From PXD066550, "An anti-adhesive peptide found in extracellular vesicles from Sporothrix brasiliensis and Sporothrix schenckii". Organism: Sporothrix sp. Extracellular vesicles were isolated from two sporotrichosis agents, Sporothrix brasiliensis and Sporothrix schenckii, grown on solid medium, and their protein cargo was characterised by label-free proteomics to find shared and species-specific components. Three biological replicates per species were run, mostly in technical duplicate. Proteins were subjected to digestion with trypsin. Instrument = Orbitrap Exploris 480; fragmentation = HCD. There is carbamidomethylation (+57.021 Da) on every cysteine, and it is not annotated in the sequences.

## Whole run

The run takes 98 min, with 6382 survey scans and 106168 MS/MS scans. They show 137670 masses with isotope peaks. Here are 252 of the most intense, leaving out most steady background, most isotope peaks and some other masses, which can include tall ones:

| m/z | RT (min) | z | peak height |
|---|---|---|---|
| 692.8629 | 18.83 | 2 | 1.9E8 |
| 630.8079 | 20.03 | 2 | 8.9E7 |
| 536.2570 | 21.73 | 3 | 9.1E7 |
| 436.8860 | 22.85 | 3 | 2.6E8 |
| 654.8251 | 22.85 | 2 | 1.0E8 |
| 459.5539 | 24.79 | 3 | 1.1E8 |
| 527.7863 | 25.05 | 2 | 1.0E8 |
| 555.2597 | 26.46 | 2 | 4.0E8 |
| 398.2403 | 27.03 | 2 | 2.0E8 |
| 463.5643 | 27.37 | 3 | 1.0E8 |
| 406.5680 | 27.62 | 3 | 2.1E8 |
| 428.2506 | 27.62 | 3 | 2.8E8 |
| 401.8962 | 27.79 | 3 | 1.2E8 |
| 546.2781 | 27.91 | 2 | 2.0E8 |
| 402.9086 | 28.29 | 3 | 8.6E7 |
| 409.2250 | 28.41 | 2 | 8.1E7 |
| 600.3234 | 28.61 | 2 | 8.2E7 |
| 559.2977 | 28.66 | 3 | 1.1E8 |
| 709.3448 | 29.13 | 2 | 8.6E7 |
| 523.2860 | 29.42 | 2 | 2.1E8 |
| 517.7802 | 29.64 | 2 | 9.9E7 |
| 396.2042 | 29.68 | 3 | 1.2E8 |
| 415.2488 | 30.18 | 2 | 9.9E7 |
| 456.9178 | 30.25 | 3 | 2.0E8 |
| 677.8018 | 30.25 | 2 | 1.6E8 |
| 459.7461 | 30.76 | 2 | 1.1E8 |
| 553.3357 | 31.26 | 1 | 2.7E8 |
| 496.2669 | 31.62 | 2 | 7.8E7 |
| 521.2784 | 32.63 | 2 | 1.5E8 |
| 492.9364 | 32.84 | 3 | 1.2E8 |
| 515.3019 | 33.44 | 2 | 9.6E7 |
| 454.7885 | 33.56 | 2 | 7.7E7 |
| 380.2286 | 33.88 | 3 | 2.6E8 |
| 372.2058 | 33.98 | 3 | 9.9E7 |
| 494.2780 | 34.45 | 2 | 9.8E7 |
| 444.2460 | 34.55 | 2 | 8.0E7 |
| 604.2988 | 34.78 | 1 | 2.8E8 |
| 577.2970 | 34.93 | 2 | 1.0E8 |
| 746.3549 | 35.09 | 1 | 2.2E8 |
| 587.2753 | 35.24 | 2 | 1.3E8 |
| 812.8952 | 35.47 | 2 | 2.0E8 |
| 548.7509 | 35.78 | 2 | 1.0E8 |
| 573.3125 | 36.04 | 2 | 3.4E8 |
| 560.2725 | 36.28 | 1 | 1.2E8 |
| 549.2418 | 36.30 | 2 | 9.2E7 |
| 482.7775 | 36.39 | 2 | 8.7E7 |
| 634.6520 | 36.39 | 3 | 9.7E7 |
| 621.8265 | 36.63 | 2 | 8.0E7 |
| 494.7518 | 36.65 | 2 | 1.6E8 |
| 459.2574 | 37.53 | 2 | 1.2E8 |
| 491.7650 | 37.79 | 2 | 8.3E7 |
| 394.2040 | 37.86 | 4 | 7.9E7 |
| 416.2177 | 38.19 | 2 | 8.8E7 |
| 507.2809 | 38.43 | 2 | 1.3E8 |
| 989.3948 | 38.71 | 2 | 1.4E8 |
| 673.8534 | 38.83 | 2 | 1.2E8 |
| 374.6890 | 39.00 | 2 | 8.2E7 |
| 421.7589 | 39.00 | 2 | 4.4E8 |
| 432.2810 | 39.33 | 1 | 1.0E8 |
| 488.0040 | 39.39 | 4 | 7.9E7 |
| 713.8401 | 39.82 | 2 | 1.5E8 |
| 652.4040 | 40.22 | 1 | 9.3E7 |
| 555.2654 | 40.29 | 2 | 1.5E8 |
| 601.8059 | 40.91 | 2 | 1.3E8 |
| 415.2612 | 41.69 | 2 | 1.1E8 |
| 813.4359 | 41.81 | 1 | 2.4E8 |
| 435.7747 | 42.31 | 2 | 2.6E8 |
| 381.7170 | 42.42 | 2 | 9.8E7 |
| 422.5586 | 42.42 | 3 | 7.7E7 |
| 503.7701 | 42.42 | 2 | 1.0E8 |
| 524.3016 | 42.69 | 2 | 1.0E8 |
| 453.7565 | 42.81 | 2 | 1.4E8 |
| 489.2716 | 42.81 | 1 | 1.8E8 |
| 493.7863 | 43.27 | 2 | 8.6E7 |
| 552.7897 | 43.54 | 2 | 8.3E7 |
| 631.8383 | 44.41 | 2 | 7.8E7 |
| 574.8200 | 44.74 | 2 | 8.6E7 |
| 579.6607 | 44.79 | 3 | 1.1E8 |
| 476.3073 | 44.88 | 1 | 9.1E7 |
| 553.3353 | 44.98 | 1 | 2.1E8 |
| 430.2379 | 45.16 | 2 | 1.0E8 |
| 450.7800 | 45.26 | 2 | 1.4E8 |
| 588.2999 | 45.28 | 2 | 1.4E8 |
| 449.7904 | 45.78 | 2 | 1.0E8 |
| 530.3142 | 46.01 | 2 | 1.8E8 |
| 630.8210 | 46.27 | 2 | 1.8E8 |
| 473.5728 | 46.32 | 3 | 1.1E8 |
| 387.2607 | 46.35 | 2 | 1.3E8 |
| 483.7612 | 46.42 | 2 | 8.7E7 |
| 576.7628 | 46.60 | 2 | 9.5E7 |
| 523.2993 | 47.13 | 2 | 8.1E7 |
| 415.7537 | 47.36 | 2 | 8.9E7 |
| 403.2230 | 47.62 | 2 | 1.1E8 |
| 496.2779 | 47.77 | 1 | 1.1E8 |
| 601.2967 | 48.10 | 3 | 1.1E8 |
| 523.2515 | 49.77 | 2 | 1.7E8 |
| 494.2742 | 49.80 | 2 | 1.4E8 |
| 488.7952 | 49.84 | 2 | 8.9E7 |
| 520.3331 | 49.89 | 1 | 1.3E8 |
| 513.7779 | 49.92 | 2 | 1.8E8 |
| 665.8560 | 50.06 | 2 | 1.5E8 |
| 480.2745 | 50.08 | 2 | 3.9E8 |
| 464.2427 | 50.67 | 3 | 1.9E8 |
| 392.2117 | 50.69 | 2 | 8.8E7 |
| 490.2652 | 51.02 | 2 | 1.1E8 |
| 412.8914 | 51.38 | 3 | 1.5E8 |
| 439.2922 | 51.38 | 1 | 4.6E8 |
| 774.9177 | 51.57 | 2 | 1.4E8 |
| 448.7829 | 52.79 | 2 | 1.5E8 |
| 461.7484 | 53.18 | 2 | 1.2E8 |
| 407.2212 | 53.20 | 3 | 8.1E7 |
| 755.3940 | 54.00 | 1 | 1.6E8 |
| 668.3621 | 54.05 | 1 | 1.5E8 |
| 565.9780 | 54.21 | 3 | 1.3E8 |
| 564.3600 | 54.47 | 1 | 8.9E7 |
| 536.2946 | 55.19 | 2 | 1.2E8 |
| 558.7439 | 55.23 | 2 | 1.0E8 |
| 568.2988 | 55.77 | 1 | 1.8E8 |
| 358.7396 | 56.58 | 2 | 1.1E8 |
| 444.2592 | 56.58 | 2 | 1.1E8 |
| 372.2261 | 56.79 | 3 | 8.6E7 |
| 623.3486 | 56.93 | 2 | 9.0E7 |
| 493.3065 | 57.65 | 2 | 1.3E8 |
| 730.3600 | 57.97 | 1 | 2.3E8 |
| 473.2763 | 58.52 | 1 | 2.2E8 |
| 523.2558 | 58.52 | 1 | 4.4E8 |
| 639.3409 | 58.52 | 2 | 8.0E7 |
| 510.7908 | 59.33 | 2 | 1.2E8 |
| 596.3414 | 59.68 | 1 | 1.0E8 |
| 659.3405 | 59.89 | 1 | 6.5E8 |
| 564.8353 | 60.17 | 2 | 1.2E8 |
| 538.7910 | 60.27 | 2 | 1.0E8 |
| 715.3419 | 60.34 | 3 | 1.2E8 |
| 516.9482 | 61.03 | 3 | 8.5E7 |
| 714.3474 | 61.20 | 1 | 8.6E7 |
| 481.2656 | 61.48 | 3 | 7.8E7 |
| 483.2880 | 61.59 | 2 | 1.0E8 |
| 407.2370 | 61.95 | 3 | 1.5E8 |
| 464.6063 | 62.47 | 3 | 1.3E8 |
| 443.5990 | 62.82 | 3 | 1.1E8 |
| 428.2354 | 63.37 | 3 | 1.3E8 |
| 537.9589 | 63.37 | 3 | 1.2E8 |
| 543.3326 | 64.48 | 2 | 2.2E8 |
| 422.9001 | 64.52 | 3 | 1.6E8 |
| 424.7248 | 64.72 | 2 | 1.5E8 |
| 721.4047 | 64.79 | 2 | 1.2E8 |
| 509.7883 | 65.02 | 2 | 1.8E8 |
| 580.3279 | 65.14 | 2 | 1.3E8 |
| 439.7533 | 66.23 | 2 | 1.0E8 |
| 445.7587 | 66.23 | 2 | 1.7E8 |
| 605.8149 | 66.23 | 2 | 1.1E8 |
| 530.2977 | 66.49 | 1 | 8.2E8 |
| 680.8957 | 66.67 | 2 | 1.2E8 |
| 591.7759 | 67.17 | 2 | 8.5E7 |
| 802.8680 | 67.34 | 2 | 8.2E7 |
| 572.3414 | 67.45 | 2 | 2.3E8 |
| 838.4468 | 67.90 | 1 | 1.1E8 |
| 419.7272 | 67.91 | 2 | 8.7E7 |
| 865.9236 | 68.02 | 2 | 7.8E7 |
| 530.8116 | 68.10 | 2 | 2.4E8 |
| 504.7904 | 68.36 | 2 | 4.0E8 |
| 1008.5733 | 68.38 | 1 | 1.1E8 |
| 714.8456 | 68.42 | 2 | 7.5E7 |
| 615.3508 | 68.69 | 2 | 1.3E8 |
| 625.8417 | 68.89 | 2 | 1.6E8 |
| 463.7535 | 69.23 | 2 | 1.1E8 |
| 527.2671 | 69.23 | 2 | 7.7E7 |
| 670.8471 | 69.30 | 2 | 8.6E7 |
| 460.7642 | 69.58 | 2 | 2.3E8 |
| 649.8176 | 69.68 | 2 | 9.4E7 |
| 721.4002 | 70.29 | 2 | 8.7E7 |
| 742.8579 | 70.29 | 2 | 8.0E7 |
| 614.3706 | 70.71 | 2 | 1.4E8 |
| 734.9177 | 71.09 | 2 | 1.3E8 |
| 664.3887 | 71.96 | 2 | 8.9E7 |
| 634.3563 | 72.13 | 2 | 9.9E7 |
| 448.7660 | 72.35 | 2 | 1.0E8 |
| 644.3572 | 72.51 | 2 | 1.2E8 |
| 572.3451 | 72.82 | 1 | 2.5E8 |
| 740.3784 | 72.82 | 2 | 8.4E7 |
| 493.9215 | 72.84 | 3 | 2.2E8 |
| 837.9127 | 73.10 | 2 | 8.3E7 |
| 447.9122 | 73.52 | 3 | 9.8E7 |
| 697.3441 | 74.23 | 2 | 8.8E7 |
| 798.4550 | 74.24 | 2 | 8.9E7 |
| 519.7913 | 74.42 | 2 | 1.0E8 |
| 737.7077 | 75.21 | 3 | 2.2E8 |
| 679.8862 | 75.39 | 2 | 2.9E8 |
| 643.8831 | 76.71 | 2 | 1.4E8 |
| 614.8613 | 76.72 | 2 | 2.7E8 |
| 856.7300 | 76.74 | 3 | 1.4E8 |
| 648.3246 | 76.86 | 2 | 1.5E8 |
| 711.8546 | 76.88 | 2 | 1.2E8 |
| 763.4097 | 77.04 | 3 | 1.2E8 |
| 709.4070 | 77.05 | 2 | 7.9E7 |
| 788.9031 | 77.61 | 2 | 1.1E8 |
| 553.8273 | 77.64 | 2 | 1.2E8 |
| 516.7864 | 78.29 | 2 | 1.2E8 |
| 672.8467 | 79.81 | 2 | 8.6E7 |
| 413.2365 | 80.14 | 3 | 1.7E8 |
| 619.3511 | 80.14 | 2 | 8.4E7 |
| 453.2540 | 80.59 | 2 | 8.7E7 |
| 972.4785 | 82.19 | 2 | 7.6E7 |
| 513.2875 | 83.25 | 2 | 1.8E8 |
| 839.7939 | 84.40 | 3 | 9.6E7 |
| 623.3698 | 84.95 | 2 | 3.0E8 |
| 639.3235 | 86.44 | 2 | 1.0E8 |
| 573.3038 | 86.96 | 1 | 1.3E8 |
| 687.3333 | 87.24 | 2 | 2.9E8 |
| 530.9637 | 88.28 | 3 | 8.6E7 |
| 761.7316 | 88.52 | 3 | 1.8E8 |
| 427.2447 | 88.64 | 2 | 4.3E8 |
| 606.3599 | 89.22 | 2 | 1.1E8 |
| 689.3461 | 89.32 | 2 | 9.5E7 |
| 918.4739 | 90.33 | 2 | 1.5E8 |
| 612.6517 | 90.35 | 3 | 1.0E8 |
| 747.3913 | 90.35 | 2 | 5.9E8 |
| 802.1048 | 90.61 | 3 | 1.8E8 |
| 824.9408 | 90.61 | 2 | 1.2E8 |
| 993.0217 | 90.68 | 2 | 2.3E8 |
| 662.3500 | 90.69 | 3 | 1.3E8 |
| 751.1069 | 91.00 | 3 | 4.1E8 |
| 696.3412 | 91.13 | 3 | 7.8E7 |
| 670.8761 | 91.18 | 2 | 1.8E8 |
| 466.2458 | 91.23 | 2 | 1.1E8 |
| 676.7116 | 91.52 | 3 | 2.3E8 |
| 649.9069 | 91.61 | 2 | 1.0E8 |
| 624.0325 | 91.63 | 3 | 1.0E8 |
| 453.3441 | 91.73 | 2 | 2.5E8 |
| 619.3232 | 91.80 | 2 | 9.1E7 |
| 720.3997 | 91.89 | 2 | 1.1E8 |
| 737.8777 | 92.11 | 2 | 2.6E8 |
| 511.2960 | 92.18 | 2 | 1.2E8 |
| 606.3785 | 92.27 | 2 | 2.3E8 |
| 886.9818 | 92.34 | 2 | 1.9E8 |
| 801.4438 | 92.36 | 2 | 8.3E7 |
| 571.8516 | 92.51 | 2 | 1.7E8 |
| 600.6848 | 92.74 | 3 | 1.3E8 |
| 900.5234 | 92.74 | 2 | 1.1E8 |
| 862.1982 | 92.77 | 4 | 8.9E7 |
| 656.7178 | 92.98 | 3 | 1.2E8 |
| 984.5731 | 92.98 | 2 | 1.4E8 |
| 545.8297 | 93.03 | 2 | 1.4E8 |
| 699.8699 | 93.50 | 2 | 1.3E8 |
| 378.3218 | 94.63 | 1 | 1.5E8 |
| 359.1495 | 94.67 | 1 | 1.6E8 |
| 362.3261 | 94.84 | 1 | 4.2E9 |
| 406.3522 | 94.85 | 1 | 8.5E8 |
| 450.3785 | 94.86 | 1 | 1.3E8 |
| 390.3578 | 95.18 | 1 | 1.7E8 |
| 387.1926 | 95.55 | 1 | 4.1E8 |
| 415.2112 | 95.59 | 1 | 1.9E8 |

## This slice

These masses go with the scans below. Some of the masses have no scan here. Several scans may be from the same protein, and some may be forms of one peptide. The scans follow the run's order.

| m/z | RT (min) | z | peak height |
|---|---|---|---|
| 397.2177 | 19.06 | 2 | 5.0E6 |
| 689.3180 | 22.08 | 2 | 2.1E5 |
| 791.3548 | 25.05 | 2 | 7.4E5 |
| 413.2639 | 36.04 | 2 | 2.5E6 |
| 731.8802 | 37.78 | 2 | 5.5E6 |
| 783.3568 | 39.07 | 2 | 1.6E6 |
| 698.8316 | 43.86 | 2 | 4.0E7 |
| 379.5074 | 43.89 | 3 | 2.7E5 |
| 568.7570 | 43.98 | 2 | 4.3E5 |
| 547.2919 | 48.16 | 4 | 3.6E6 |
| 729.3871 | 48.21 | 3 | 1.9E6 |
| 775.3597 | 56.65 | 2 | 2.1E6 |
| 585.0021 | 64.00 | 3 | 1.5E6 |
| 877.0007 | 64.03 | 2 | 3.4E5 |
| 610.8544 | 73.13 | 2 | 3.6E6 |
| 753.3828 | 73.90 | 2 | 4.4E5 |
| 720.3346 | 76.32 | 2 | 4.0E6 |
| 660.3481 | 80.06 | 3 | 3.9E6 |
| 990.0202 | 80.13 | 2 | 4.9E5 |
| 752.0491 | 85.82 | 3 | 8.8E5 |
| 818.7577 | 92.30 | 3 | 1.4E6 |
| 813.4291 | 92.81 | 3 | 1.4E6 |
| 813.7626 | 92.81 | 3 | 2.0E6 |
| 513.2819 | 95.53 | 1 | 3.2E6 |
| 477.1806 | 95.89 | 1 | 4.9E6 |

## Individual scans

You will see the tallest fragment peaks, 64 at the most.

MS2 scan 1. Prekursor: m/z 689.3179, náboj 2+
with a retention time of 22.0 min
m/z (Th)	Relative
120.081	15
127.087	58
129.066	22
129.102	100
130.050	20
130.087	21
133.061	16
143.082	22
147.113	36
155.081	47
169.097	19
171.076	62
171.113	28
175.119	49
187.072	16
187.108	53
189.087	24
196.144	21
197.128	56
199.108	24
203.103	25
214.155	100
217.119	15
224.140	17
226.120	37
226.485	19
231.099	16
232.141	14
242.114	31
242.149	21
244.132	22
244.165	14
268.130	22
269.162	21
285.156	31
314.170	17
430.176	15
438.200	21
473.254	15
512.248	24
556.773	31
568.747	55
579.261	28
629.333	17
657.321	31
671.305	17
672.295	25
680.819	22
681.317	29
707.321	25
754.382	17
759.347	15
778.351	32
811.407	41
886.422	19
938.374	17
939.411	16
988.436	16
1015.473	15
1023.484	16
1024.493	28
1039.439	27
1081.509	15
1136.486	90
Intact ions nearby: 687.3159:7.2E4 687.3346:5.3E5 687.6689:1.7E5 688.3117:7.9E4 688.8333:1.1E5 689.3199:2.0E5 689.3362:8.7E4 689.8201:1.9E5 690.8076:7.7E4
Ion assignments: 214.155: a2 | 129.102: y1-H2O | 1136.486: y10 | 568.747: y10^2 | 147.113: y1 | 778.351: y7 | 579.261: y5 | 1039.439: y9 | 707.321: y6 | 244.132: y2-NH3 | 130.087: y1-NH3 | 242.149: b2 | 886.422: b8 | 938.374: y8 | 224.140: b2-H2O | 671.305: b6 | 430.176: internal-PTCA
Candidates:
  QLPTCAQSCANK, probability 99%

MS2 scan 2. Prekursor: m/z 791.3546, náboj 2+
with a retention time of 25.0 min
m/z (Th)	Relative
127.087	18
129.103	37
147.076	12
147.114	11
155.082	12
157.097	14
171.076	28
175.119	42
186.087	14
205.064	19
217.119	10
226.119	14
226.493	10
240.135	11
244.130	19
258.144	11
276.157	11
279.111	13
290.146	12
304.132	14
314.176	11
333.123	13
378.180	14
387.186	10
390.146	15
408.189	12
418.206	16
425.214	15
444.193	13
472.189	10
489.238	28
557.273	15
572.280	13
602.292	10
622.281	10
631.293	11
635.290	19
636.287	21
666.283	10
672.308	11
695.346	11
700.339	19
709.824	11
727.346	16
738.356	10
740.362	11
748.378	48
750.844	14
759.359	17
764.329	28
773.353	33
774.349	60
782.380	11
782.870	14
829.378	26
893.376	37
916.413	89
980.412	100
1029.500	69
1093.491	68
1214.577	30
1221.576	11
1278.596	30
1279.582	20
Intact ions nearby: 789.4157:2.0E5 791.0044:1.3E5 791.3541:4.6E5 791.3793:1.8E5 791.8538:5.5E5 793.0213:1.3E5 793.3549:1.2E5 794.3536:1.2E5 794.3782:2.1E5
Ion assignments: 980.412: y8 | 916.413: y8-CH4SO | 1029.500: y9-CH4SO | 1093.491: y9 | 175.119: y1 | 893.376: y7 | 129.103: a2 | 1214.577: y11-CH4SO | 1278.596: y11 | 489.238: y4 | 764.329: y6 | 829.378: y7-CH4SO | 636.287: y5 | 700.339: y6-CH4SO | 759.359: precursor-CH4SO^2 | 418.206: y3 | 425.214: b5-CH4SO | 390.146: internal-GM(+15.99)GQ | 304.132: b3 | 157.097: b2 | 572.280: y5-CH4SO | 333.123: internal-M(+15.99)GQ | 290.146: y2 | 672.308: b7-NH3 | 240.135: b3-CH4SO | 472.189: b5-NH3 | 602.292: b6
Candidates:
  VGM(+15.99)GQLSEQM(+15.99)AQDR, probability 99%

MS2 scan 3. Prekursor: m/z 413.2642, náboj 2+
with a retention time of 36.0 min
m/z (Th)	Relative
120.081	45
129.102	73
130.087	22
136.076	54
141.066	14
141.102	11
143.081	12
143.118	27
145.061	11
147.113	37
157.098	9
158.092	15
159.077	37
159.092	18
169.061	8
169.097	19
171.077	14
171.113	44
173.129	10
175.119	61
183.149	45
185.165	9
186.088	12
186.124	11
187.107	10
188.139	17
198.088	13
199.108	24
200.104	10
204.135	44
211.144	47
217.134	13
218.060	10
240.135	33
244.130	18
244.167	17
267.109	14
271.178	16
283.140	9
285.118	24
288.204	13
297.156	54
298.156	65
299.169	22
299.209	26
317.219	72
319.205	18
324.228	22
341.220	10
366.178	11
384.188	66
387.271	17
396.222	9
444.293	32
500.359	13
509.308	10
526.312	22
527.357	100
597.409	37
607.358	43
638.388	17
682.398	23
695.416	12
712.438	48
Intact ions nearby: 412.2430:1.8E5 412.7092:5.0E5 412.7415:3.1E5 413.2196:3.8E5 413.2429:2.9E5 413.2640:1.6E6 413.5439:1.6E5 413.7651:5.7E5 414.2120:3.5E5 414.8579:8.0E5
Ion assignments: 527.357: y5 | 129.102: y1-H2O | 317.219: y3 | 712.438: y7 | 204.135: y2 | 171.113: b2 | 147.113: y1 | 143.118: a2 | 299.209: y3-H2O | 324.228: internal-PIL | 299.169: b3 | 130.087: y1-NH3 | 638.388: y6-NH3 | 271.178: a3 | 695.416: y7-NH3 | 186.124: y2-H2O | 509.308: b5 | 187.107: y2-NH3 | 283.140: internal-GQP | 396.222: b4
Candidates:
  LGQPILGK, probability 95%

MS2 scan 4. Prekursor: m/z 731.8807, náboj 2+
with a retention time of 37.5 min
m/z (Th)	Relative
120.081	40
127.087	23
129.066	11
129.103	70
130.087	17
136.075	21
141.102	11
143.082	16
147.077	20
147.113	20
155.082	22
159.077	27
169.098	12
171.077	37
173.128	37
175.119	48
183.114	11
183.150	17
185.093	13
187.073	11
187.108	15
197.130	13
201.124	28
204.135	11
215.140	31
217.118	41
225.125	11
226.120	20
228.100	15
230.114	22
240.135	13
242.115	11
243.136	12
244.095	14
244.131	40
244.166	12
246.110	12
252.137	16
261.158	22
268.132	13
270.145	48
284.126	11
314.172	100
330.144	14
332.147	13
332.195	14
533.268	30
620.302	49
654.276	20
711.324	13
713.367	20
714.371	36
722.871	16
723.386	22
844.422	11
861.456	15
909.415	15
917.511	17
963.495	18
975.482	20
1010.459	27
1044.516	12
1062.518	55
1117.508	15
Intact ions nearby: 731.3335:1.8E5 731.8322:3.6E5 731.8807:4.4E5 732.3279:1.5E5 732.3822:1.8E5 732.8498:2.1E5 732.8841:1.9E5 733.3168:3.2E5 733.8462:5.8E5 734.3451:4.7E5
Ion assignments: 129.103: y1-H2O | 1062.518: y12 | 620.302: y8 | 270.145: b3-H2O | 244.131: y3-NH3 | 173.128: a2 | 533.268: y7 | 201.124: b2 | 261.158: y3 | 975.482: y11 | 147.113: y1 | 130.087: y1-NH3 | 722.871: precursor-H2O^2 | 187.108: y2-NH3 | 861.456: y10 | 330.144: internal-SNQ | 332.195: y4 | 183.114: b2-H2O | 844.422: y10-NH3 | 204.135: y2
Candidates:
  LSSISNQLSGGSAGGK, probability 99%

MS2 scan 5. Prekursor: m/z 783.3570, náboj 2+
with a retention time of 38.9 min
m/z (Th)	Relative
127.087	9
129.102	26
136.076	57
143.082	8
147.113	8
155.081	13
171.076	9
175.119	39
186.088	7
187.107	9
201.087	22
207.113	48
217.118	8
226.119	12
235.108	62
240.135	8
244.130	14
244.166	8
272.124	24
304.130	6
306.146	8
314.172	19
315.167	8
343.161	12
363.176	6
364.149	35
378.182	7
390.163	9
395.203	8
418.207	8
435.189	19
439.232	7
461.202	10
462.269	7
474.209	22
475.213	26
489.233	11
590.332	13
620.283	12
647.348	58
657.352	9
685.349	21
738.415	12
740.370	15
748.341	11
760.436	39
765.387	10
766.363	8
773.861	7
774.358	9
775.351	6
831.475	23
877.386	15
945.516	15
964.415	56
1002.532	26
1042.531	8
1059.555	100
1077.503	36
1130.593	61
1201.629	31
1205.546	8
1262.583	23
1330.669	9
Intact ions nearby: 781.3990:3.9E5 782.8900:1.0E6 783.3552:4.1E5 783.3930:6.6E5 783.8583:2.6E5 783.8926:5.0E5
Compared with scan 2, this peptide measures about 16.00 Da lighter. The peaks in common include that scan's b3, y1, y3 and y4. Shifted by that mass: that scan's y5 to 620.283, y6 to 748.341, y7 to 877.386, y8 to 964.415, y9 to 1077.503.
Ion assignments: 964.415: y8 | 175.119: y1 | 1077.503: y9 | 129.102: a2 | 1262.583: y11 | 877.386: y7 | 620.283: y5 | 489.233: y4 | 748.341: y6 | 774.358: precursor-H2O^2 | 418.207: y3 | 1205.546: y10 | 240.135: b3-CH4SO | 304.130: b3
Candidates:
  VGM(+15.99)GQLSEQMAQDR, probability 99%

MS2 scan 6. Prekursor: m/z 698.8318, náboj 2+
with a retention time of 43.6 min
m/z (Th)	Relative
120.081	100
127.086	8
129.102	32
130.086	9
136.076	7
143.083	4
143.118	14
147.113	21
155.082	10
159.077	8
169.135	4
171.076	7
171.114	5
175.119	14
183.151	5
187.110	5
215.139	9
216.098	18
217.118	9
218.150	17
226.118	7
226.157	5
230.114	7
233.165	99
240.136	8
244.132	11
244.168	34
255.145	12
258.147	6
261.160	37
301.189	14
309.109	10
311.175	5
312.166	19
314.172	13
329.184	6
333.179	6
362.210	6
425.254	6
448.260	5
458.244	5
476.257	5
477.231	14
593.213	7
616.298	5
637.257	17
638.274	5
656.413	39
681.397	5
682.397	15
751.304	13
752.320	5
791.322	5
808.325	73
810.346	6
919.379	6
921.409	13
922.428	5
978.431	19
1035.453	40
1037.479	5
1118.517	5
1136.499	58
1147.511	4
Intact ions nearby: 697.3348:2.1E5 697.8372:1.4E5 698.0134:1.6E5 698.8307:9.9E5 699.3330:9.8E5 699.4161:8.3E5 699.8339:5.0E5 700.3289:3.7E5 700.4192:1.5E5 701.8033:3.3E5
Ion assignments: 120.081: F immonium | 233.165: a2 | 808.325: y8 | 1136.499: y12 | 1035.453: y11 | 261.160: b2 | 129.102: y1-H2O | 147.113: y1 | 978.431: y10 | 216.098: internal-TGG | 218.150: y2 | 637.257: y6 | 143.118: internal-GI-CO | 477.231: y5 | 751.304: y7 | 921.409: y9 | 130.086: y1-NH3 | 215.139: internal-LT | 159.077: internal-TG | 362.210: b3 | 333.179: y3 | 329.184: internal-LTGG | 458.244: b5-H2O | 171.114: internal-GI
Candidates:
  FLTGGIGNCGSDAK, probability 99%

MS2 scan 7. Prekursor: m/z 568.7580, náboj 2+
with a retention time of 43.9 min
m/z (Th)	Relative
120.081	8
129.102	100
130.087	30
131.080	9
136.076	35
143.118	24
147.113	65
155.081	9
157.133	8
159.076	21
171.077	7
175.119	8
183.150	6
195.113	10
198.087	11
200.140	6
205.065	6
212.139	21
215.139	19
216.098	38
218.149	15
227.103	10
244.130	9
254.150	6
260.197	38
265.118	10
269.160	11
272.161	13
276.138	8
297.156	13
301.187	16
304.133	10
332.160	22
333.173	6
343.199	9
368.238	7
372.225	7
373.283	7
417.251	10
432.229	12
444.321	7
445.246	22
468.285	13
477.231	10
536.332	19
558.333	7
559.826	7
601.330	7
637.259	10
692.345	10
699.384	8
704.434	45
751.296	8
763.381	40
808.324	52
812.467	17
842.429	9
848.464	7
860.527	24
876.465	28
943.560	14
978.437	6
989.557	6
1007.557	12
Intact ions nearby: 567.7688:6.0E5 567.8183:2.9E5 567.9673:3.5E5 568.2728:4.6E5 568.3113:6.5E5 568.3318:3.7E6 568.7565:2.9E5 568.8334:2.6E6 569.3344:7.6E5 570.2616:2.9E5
Relative to scan 6, this peptide measures about 260.15 Da lighter. Recurring here: that scan's y1, y2, y3, y5, y6, y7, y8 and y10.
Ion assignments: 129.102: y1-H2O | 147.113: y1 | 808.324: y8 | 216.098: b3 | 130.087: y1-NH3 | 159.076: b2 | 218.149: y2 | 198.087: b3-H2O | 637.259: y6 | 477.231: y5 | 131.080: a2 | 751.296: y7 | 333.173: y3 | 978.437: y10 | 200.140: y2-H2O
Candidates:
  TGGIGNCGSDAK, probability 90%

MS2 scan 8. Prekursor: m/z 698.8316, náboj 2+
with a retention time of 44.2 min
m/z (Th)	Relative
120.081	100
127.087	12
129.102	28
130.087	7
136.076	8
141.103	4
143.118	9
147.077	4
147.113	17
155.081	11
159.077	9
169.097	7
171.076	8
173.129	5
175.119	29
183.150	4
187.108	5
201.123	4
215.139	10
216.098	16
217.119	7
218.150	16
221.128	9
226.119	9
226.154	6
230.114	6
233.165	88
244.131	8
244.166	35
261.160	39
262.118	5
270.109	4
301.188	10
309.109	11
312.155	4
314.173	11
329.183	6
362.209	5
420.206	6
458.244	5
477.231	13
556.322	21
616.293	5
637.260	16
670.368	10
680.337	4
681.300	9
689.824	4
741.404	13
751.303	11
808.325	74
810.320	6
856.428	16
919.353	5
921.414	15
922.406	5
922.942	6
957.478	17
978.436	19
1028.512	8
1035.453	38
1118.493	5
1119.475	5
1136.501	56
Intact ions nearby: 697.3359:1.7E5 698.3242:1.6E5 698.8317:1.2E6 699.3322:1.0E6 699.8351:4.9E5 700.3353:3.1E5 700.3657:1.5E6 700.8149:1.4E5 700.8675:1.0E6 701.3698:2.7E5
The same precursor as scan 6. Recurring here: scan 6's y5, y6, y7, y8, y9, y10, y11 and y12.
Ion assignments: 120.081: F immonium | 233.165: a2 | 808.325: y8 | 1136.501: y12 | 261.160: b2 | 1035.453: y11 | 129.102: y1-H2O | 978.436: y10 | 147.113: y1 | 216.098: internal-TGG | 218.150: y2 | 637.260: y6 | 921.414: y9 | 477.231: y5 | 751.303: y7 | 215.139: internal-LT | 159.077: internal-TG | 130.087: y1-NH3 | 329.183: internal-LTGG | 420.206: y4 | 1118.493: y12-H2O | 362.209: b3 | 1119.475: y12-NH3 | 616.293: y13-H2O^2 | 458.244: b5-H2O | 201.123: y2-NH3 | 689.824: precursor-H2O^2
Candidates:
  FLTGGIGNCGSDAK, probability 99%

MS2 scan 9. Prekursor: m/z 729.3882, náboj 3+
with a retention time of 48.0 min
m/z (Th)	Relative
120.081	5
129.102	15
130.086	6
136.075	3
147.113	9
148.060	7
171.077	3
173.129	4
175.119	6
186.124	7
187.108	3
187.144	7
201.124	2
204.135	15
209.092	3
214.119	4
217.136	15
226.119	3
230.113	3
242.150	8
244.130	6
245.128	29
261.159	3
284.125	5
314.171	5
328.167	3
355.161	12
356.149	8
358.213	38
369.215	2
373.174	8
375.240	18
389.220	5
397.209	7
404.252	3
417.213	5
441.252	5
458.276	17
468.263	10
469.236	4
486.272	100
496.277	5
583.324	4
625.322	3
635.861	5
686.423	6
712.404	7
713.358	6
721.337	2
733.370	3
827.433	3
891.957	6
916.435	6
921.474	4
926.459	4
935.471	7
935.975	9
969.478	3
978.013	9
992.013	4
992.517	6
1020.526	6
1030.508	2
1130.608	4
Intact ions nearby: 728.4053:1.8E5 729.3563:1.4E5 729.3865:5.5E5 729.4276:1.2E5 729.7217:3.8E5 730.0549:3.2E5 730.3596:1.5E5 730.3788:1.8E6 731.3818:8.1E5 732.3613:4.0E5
Ion assignments: 204.135: y2 | 129.102: y1-H2O | 147.113: y1 | 935.975: b18^2 isotope | 187.144: a2 | 935.471: b18^2 | 186.124: y2-H2O | 916.435: b8 | 891.957: b17^2 | 1020.526: b20^2 | 992.517: b19^2 isotope | 130.086: y1-NH3 | 635.861: y13^2 | 992.013: b19^2 | 926.459: b18-H2O^2 | 827.433: b16^2 | 404.252: y4 | 187.108: y2-NH3
Candidates:
  TITVDRDDGVRPGVTAESLGK, probability 90%

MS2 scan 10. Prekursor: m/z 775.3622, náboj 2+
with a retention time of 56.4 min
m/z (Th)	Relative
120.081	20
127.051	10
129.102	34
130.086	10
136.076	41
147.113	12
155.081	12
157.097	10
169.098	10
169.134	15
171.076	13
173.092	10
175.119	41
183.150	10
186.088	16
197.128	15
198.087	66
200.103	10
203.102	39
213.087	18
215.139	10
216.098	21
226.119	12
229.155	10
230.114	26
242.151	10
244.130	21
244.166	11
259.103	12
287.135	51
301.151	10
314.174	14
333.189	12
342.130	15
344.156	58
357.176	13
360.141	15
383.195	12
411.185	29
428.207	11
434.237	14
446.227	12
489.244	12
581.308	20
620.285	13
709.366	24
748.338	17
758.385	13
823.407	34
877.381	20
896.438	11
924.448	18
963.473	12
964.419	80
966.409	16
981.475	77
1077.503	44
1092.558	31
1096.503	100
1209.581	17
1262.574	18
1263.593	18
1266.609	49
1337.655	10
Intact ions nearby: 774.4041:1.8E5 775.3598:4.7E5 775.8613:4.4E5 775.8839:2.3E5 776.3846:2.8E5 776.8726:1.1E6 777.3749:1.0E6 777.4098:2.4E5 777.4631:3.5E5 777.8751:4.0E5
Relative to scan 5, the neutral mass is about 15.99 Da lighter. Shared peaks include scan 5's y1, y4, y5, y6, y7, y8, y9 and y11.
Ion assignments: 964.419: y8 | 1077.503: y9 | 175.119: y1 | 129.102: a2 | 877.381: y7 | 1262.574: y11 | 748.338: y6 | 620.285: y5 | 489.244: y4 | 157.097: b2
Candidates:
  VGMGQLSEQMAQDR, probability 99%

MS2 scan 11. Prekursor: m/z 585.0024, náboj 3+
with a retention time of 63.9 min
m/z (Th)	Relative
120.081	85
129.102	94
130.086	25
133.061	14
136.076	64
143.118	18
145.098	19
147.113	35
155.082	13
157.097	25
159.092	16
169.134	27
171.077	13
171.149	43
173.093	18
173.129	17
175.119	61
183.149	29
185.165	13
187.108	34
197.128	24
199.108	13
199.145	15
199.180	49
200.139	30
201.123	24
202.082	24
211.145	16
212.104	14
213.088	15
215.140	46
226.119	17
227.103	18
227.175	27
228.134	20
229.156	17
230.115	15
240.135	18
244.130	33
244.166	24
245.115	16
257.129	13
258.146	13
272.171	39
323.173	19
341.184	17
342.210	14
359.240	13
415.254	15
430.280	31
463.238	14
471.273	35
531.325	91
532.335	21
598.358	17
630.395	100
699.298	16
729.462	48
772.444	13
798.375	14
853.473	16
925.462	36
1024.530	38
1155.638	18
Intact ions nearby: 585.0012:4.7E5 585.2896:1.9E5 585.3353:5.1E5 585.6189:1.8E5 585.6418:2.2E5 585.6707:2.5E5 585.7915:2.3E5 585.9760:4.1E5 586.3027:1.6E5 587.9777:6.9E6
Ion assignments: 630.395: y6 | 531.325: y5 | 175.119: y1 | 199.180: a2 | 729.462: y7 | 1024.530: b9 | 925.462: b8 | 244.130: internal-TAA | 430.280: y4 | 227.175: b2 | 1155.638: y11 | 598.358: b5 | 226.119: internal-TAA-H2O | 463.238: b8^2 | 342.210: y3-NH3 | 359.240: y3
Candidates:
  LLEKNPDDVVVTAALR, probability 99%

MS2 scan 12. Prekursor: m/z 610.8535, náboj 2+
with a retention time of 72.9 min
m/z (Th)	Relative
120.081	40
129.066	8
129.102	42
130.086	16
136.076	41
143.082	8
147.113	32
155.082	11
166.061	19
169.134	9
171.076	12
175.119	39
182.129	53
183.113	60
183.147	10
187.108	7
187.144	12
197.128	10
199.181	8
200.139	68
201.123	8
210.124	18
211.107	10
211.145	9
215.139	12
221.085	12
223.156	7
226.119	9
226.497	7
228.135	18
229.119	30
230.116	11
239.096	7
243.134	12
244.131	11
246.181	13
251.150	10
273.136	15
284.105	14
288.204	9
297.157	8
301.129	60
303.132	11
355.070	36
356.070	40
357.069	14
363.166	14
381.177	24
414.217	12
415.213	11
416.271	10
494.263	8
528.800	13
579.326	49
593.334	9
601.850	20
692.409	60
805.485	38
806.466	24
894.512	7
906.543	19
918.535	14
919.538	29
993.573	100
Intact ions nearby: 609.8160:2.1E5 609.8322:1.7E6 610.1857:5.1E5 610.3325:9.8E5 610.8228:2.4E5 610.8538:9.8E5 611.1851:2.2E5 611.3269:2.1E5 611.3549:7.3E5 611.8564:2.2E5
Ion assignments: 993.573: y8 | 200.139: a2 | 692.409: y5 | 579.326: y4 | 136.076: Y immonium | 175.119: y1 | 601.850: precursor-H2O^2 | 906.543: y7 | 210.124: b2-H2O | 228.135: b2 | 211.107: b2-NH3 | 288.204: y2 | 297.157: b3-H2O
Candidates:
  QVSTLLYQLR, probability 98%

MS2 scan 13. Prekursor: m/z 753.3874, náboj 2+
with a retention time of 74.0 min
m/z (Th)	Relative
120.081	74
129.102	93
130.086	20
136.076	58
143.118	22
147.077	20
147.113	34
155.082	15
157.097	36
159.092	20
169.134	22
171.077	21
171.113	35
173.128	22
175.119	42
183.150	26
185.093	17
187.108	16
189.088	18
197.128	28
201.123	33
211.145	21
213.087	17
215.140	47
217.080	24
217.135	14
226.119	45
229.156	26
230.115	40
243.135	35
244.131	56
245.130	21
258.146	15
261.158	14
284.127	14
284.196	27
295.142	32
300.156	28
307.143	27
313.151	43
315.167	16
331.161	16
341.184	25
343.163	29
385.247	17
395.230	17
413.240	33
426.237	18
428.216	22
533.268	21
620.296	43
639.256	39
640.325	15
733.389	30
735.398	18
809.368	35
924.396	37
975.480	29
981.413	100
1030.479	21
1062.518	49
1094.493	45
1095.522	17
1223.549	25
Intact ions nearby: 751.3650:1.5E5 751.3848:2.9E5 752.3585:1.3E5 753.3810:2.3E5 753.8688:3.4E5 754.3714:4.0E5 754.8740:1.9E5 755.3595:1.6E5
Relative to scan 4, the neutral mass is about 43.01 Da heavier. The peaks in common include that scan's y1, y3, y7, y8, y11 and y12. Shifted by that mass: scan 4's b2 to 244.131.
Ion assignments: 129.102: a1 | 244.131: b2 | 1062.518: y12 | 226.119: b2-H2O | 620.296: y8 | 313.151: b3-H2O | 157.097: b1 | 147.113: y1 | 733.389: y9 | 975.480: y11 | 533.268: y7 | 130.086: y1-NH3 | 426.237: b4-H2O | 187.108: y2-NH3 | 315.167: y4-NH3 | 331.161: b3 | 258.146: internal-LSG | 261.158: y3
Candidates:
  (+43.01)-LSSISNQLSGGSAGGK, probability 90%

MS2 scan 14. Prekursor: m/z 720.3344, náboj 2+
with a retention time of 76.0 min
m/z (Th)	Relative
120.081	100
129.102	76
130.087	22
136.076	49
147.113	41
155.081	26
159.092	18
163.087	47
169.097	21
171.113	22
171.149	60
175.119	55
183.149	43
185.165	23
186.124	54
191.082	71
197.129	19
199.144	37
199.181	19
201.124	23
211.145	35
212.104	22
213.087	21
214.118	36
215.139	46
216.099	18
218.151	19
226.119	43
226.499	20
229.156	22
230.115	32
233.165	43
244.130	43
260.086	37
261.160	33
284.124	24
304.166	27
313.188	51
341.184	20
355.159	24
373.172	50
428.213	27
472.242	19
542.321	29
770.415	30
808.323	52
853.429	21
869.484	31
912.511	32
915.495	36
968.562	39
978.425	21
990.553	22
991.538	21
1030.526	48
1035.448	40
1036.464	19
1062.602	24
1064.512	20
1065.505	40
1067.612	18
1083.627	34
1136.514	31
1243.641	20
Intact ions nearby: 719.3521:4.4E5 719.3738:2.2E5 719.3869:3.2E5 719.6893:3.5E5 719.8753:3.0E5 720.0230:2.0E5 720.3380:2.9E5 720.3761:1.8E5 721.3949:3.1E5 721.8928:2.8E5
Compared with scan 6, the neutral mass is about 43.01 Da heavier. Shared peaks include scan 6's y1, y2, y8, y10, y11 and y12. Shifted by that mass: that scan's b2 to 304.166.
Ion assignments: 120.081: F immonium | 129.102: y1-H2O | 191.082: b1 | 808.323: y8 | 163.087: a1 | 147.113: y1 | 1035.448: y11 | 260.086: internal-GSD | 1136.514: y12 | 304.166: b2 | 201.124: y2-NH3 | 130.087: y1-NH3 | 978.425: y10 | 218.151: y2 | 216.099: internal-TGG
Candidates:
  (+43.01)-FLTGGIGNCGSDAK, probability 90%

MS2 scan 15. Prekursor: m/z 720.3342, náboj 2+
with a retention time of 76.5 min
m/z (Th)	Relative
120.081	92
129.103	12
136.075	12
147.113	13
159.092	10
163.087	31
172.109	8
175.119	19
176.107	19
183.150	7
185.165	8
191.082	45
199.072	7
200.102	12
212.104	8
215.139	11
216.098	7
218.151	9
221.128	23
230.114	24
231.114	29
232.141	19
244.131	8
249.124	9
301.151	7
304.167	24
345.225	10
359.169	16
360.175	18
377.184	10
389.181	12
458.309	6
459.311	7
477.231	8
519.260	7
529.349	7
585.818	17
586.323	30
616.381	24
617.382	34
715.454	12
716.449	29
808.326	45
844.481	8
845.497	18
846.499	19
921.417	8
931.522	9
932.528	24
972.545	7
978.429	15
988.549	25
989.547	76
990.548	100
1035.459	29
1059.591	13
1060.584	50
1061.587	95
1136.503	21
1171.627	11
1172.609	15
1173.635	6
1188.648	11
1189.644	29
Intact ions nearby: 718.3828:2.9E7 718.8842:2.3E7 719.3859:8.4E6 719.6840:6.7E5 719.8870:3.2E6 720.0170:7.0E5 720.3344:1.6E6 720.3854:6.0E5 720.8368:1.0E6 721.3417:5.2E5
Same precursor as scan 14. Recurring here: scan 14's b1, b2, y1, y2, y8, y10, y11 and y12.
Ion assignments: 120.081: F immonium | 808.326: y8 | 191.082: b1 | 163.087: a1 | 1035.459: y11 | 304.167: b2 | 1136.503: y12 | 978.429: y10 | 147.113: y1 | 129.103: y1-H2O | 218.151: y2 | 477.231: y5 | 921.417: y9 | 216.098: internal-TGG | 519.260: b5
Candidates:
  (+43.01)-FLTGGIGNCGSDAK, probability 90%

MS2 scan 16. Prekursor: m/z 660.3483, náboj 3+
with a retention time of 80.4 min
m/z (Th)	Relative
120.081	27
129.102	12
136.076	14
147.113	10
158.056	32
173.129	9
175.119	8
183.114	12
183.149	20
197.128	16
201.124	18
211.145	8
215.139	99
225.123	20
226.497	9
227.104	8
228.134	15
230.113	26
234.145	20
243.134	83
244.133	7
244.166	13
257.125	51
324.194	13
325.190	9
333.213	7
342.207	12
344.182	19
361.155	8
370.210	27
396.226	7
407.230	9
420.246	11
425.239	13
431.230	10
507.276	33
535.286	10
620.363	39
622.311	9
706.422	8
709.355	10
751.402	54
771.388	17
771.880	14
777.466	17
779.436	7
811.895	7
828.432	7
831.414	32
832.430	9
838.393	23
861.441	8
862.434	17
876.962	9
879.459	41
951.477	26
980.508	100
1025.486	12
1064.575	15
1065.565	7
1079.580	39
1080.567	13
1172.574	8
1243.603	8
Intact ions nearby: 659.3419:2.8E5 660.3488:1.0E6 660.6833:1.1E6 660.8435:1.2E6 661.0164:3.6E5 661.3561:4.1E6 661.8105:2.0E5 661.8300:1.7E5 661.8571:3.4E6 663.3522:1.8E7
Ion assignments: 831.414: y8 | 120.081: F immonium | 771.388: y16^2 | 228.134: b2 | 1025.486: y10 | 535.286: b6-NH3 | 622.311: y12^2 | 325.190: b3 | 175.119: y1 | 1243.603: y12 | 1172.574: y11
Candidates:
  INPLGGAIAFGHPLGCTGAR, probability 90%

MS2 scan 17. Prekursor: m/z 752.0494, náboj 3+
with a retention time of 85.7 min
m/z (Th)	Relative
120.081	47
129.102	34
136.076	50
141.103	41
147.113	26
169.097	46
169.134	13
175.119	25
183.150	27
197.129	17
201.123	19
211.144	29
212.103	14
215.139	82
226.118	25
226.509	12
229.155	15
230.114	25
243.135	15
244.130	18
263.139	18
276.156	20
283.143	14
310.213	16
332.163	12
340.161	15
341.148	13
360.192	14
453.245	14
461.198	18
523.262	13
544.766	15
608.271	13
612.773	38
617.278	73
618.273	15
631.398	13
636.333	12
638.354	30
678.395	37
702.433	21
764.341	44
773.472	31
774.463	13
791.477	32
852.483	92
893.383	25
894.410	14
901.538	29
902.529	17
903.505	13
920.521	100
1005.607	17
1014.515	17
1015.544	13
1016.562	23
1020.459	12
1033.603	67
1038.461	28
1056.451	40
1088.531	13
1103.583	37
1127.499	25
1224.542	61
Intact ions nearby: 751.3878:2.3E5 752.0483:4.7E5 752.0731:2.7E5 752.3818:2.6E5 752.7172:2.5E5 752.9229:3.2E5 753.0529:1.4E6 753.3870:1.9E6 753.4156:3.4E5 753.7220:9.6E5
Ion assignments: 1103.583: y11 | 773.472: y7 | 901.538: y9 | 1038.461: b11 | 175.119: y1 | 893.383: b10-NH3 | 1016.562: y10 | 702.433: y6 | 631.398: y5 | 1020.459: b11-H2O
Candidates:
  DGSIHAGNASQISDGAAAVLLMR, probability 90%

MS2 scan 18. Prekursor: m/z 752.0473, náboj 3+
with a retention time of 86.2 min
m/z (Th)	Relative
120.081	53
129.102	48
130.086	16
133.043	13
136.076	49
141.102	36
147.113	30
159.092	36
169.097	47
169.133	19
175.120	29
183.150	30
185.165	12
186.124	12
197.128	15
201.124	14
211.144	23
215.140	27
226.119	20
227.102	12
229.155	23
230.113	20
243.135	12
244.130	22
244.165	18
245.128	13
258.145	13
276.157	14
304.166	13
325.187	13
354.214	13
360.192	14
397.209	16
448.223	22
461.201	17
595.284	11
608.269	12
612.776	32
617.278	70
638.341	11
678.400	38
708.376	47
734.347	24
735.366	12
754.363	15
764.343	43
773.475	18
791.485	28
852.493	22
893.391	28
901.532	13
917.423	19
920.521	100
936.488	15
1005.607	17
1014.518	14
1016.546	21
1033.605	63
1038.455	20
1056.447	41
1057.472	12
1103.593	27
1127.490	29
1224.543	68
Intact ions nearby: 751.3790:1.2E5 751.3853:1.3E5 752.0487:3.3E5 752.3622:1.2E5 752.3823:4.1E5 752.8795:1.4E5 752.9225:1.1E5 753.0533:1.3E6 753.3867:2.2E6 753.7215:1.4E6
The same precursor as scan 17. Recurring here: scan 17's b11, y1, y7, y9, y10 and y11.
Ion assignments: 175.120: y1 | 1103.593: y11 | 1016.546: y10 | 1038.455: b11 | 773.475: y7 | 901.532: y9
Candidates:
  DGSIHAGNASQISDGAAAVLLMR, probability 90%

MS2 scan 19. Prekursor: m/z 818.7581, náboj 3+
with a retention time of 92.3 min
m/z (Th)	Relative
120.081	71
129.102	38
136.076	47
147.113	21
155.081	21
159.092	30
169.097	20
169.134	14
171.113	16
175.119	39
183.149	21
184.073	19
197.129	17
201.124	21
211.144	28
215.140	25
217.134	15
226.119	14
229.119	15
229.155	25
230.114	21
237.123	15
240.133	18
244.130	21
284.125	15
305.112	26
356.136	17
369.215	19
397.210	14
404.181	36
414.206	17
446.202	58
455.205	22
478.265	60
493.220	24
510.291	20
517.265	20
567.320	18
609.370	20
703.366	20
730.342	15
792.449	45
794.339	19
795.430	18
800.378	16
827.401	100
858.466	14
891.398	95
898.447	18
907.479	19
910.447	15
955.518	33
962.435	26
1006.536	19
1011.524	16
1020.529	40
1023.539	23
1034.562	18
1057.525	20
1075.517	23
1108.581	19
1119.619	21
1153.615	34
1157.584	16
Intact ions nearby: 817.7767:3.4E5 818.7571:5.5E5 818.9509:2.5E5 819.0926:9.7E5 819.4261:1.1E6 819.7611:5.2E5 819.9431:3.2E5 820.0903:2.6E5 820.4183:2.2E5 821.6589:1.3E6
Ion assignments: 827.401: y9-CH4SO | 891.398: y9 | 446.202: y9^2 | 1020.529: y21-H2O^2 | 175.119: y1 | 962.435: y10 | 1023.539: b10 | 1075.517: y11 | 230.114: internal-GAT | 201.124: a2 | 510.291: b5 | 1057.525: y11-H2O | 609.370: b6 | 794.339: y8 | 369.215: a4 | 414.206: y9-CH4SO^2 | 1011.524: y11-CH4SO | 284.125: internal-DPA | 229.119: b2 | 397.210: b4 | 226.119: internal-APG
Candidates:
  IDPALVEDVAVGTVLAPGGGATEM(+15.99)R, probability 90%

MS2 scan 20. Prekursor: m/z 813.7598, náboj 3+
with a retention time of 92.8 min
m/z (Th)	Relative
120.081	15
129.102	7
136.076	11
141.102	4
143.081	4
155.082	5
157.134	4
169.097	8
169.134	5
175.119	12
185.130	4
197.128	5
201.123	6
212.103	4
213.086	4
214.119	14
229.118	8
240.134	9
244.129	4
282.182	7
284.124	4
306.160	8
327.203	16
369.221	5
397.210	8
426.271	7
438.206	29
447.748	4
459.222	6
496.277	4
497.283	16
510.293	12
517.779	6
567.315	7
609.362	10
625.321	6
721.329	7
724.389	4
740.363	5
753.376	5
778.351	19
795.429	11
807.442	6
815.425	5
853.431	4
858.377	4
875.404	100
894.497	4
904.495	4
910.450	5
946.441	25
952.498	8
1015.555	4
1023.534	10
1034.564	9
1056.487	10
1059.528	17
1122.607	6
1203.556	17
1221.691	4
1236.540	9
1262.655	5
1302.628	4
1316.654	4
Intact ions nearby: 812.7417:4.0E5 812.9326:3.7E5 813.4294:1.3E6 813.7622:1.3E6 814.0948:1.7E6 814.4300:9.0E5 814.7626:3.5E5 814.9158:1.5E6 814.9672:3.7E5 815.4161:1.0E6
Ion assignments: 875.404: y9 | 438.206: y9^2 | 946.441: y10 | 778.351: y8 | 1059.528: y11 | 327.203: internal-VAVG | 510.293: b5 | 175.119: y1 | 1023.534: b10 | 609.362: b6 | 169.097: internal-PA | 397.210: b4 | 952.498: b9 | 306.160: y2 | 229.118: b2 | 282.182: internal-PAL | 721.329: y7 | 201.123: a2 | 625.321: internal-PALVED | 1122.607: b11 | 155.082: internal-PG | 1262.655: b13-H2O | 284.124: internal-DPA | 141.102: internal-PA-CO | 853.431: b8 | 157.134: internal-AL-CO | 213.086: internal-DP | 212.103: internal-PGG | 858.377: y9-NH3 | 185.130: internal-AL | 1316.654: y14
Candidates:
  IDPALVEDVAVGTVLAPGGGATEMR at M+1, probability 99%

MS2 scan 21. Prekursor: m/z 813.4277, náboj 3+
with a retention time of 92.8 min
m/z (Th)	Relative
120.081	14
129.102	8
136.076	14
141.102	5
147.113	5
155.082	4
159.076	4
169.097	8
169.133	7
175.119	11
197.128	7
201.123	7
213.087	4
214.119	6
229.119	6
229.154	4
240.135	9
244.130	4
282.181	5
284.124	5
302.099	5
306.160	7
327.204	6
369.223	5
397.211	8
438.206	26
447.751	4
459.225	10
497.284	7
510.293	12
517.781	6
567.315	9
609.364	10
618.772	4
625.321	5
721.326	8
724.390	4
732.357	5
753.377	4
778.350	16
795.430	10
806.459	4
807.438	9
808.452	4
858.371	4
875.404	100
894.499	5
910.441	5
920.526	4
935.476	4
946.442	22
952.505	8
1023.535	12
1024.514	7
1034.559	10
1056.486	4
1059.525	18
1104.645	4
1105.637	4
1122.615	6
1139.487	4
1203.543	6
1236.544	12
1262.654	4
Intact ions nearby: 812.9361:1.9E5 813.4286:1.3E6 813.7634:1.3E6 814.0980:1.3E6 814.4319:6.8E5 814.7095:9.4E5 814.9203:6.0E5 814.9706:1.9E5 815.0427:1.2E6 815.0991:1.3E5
Relative to scan 19, this peptide measures about 15.99 Da lighter. Recurring here: that scan's b2, b4, b5, b6, b10 and y1. Shifted by that mass, divided by the ion's charge: scan 19's y8 to 778.350, y9 to 875.404, y9^2 to 438.206, y10 to 946.442, y11 to 1059.525.
Ion assignments: 875.404: y9 | 438.206: y9^2 | 946.442: y10 | 1059.525: y11 | 778.350: y8 | 510.293: b5 | 1023.535: b10 | 175.119: y1 | 609.364: b6 | 397.211: b4 | 169.097: internal-PA | 952.505: b9 | 721.326: y7 | 306.160: y2 | 201.123: a2 | 327.204: internal-VAVG | 229.119: b2 | 1122.615: b11 | 282.181: internal-PAL | 625.321: internal-PALVED | 284.124: internal-DPA | 141.102: internal-PA-CO | 213.087: internal-DP | 155.082: internal-PG | 159.076: internal-GT | 1262.654: b13-H2O | 858.371: y9-NH3
Candidates:
  IDPALVEDVAVGTVLAPGGGATEMR, probability 99%

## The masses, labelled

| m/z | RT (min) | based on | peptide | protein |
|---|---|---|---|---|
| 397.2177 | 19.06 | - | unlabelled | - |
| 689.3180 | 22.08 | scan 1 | QLPTCAQSCANK | CFEM domain-containing protein (A0ABP0ATZ7) |
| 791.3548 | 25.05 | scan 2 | VGM(+15.99)GQLSEQM(+15.99)AQDR | a variant or close relative of POT1 |
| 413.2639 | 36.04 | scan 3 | LGQPILGK | POT1 |
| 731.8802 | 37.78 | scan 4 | LSSISNQLSGGSAGGK | POT1 |
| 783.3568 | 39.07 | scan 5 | VGM(+15.99)GQLSEQMAQDR | a variant or close relative of POT1 |
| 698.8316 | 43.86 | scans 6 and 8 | FLTGGIGNCGSDAK | CFEM domain-containing protein (A0ABP0ATZ7) |
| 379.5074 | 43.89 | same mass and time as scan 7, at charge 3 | TGGIGNCGSDAK | CFEM domain-containing protein (A0ABP0ATZ7) |
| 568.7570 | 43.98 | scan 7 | TGGIGNCGSDAK | CFEM domain-containing protein (A0ABP0ATZ7) |
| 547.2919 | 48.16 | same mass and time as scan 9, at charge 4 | TITVDRDDGVRPGVTAESLGK | POT1 |
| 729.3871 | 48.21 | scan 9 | TITVDRDDGVRPGVTAESLGK | POT1 |
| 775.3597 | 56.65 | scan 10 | VGMGQLSEQMAQDR | a variant or close relative of POT1 |
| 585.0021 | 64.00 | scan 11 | LLEKNPDDVVVTAALR | POT1 |
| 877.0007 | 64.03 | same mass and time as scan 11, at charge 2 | LLEKNPDDVVVTAALR | POT1 |
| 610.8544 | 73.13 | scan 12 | QVSTLLYQLR | POT1 |
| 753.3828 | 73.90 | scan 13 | (+43.01)-LSSISNQLSGGSAGGK | POT1 |
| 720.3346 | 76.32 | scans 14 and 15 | (+43.01)-FLTGGIGNCGSDAK | CFEM domain-containing protein (A0ABP0ATZ7) |
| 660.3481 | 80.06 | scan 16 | INPLGGAIAFGHPLGCTGAR | POT1 |
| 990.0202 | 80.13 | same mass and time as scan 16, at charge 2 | INPLGGAIAFGHPLGCTGAR | POT1 |
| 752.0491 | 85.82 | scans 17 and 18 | DGSIHAGNASQISDGAAAVLLMR | POT1 |
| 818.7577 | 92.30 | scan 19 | IDPALVEDVAVGTVLAPGGGATEM(+15.99)R | POT1 |
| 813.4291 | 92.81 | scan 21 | IDPALVEDVAVGTVLAPGGGATEMR | POT1 |
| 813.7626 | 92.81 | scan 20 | IDPALVEDVAVGTVLAPGGGATEMR at M+1 | POT1 |
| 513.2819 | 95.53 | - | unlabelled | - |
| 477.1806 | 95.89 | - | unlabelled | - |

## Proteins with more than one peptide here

- Scans 1, 6, 7, 8, 14 and 15: 3 peptides of CFEM domain-containing protein (SEUCBS140593_000931, A0ABP0ATZ7, Sporothrix eucalyptigena). These scans cover residues 19-44 of its 182 residues.
- Scans 2, 3, 4, 5, 9, 10, 11, 12, 13, 16, 17, 18, 19, 20 and 21: 9 peptides of acetyl-CoA C-acyltransferase (POT1, A0ABP0BLX4, Sporothrix eucalyptigena) or of its close relatives.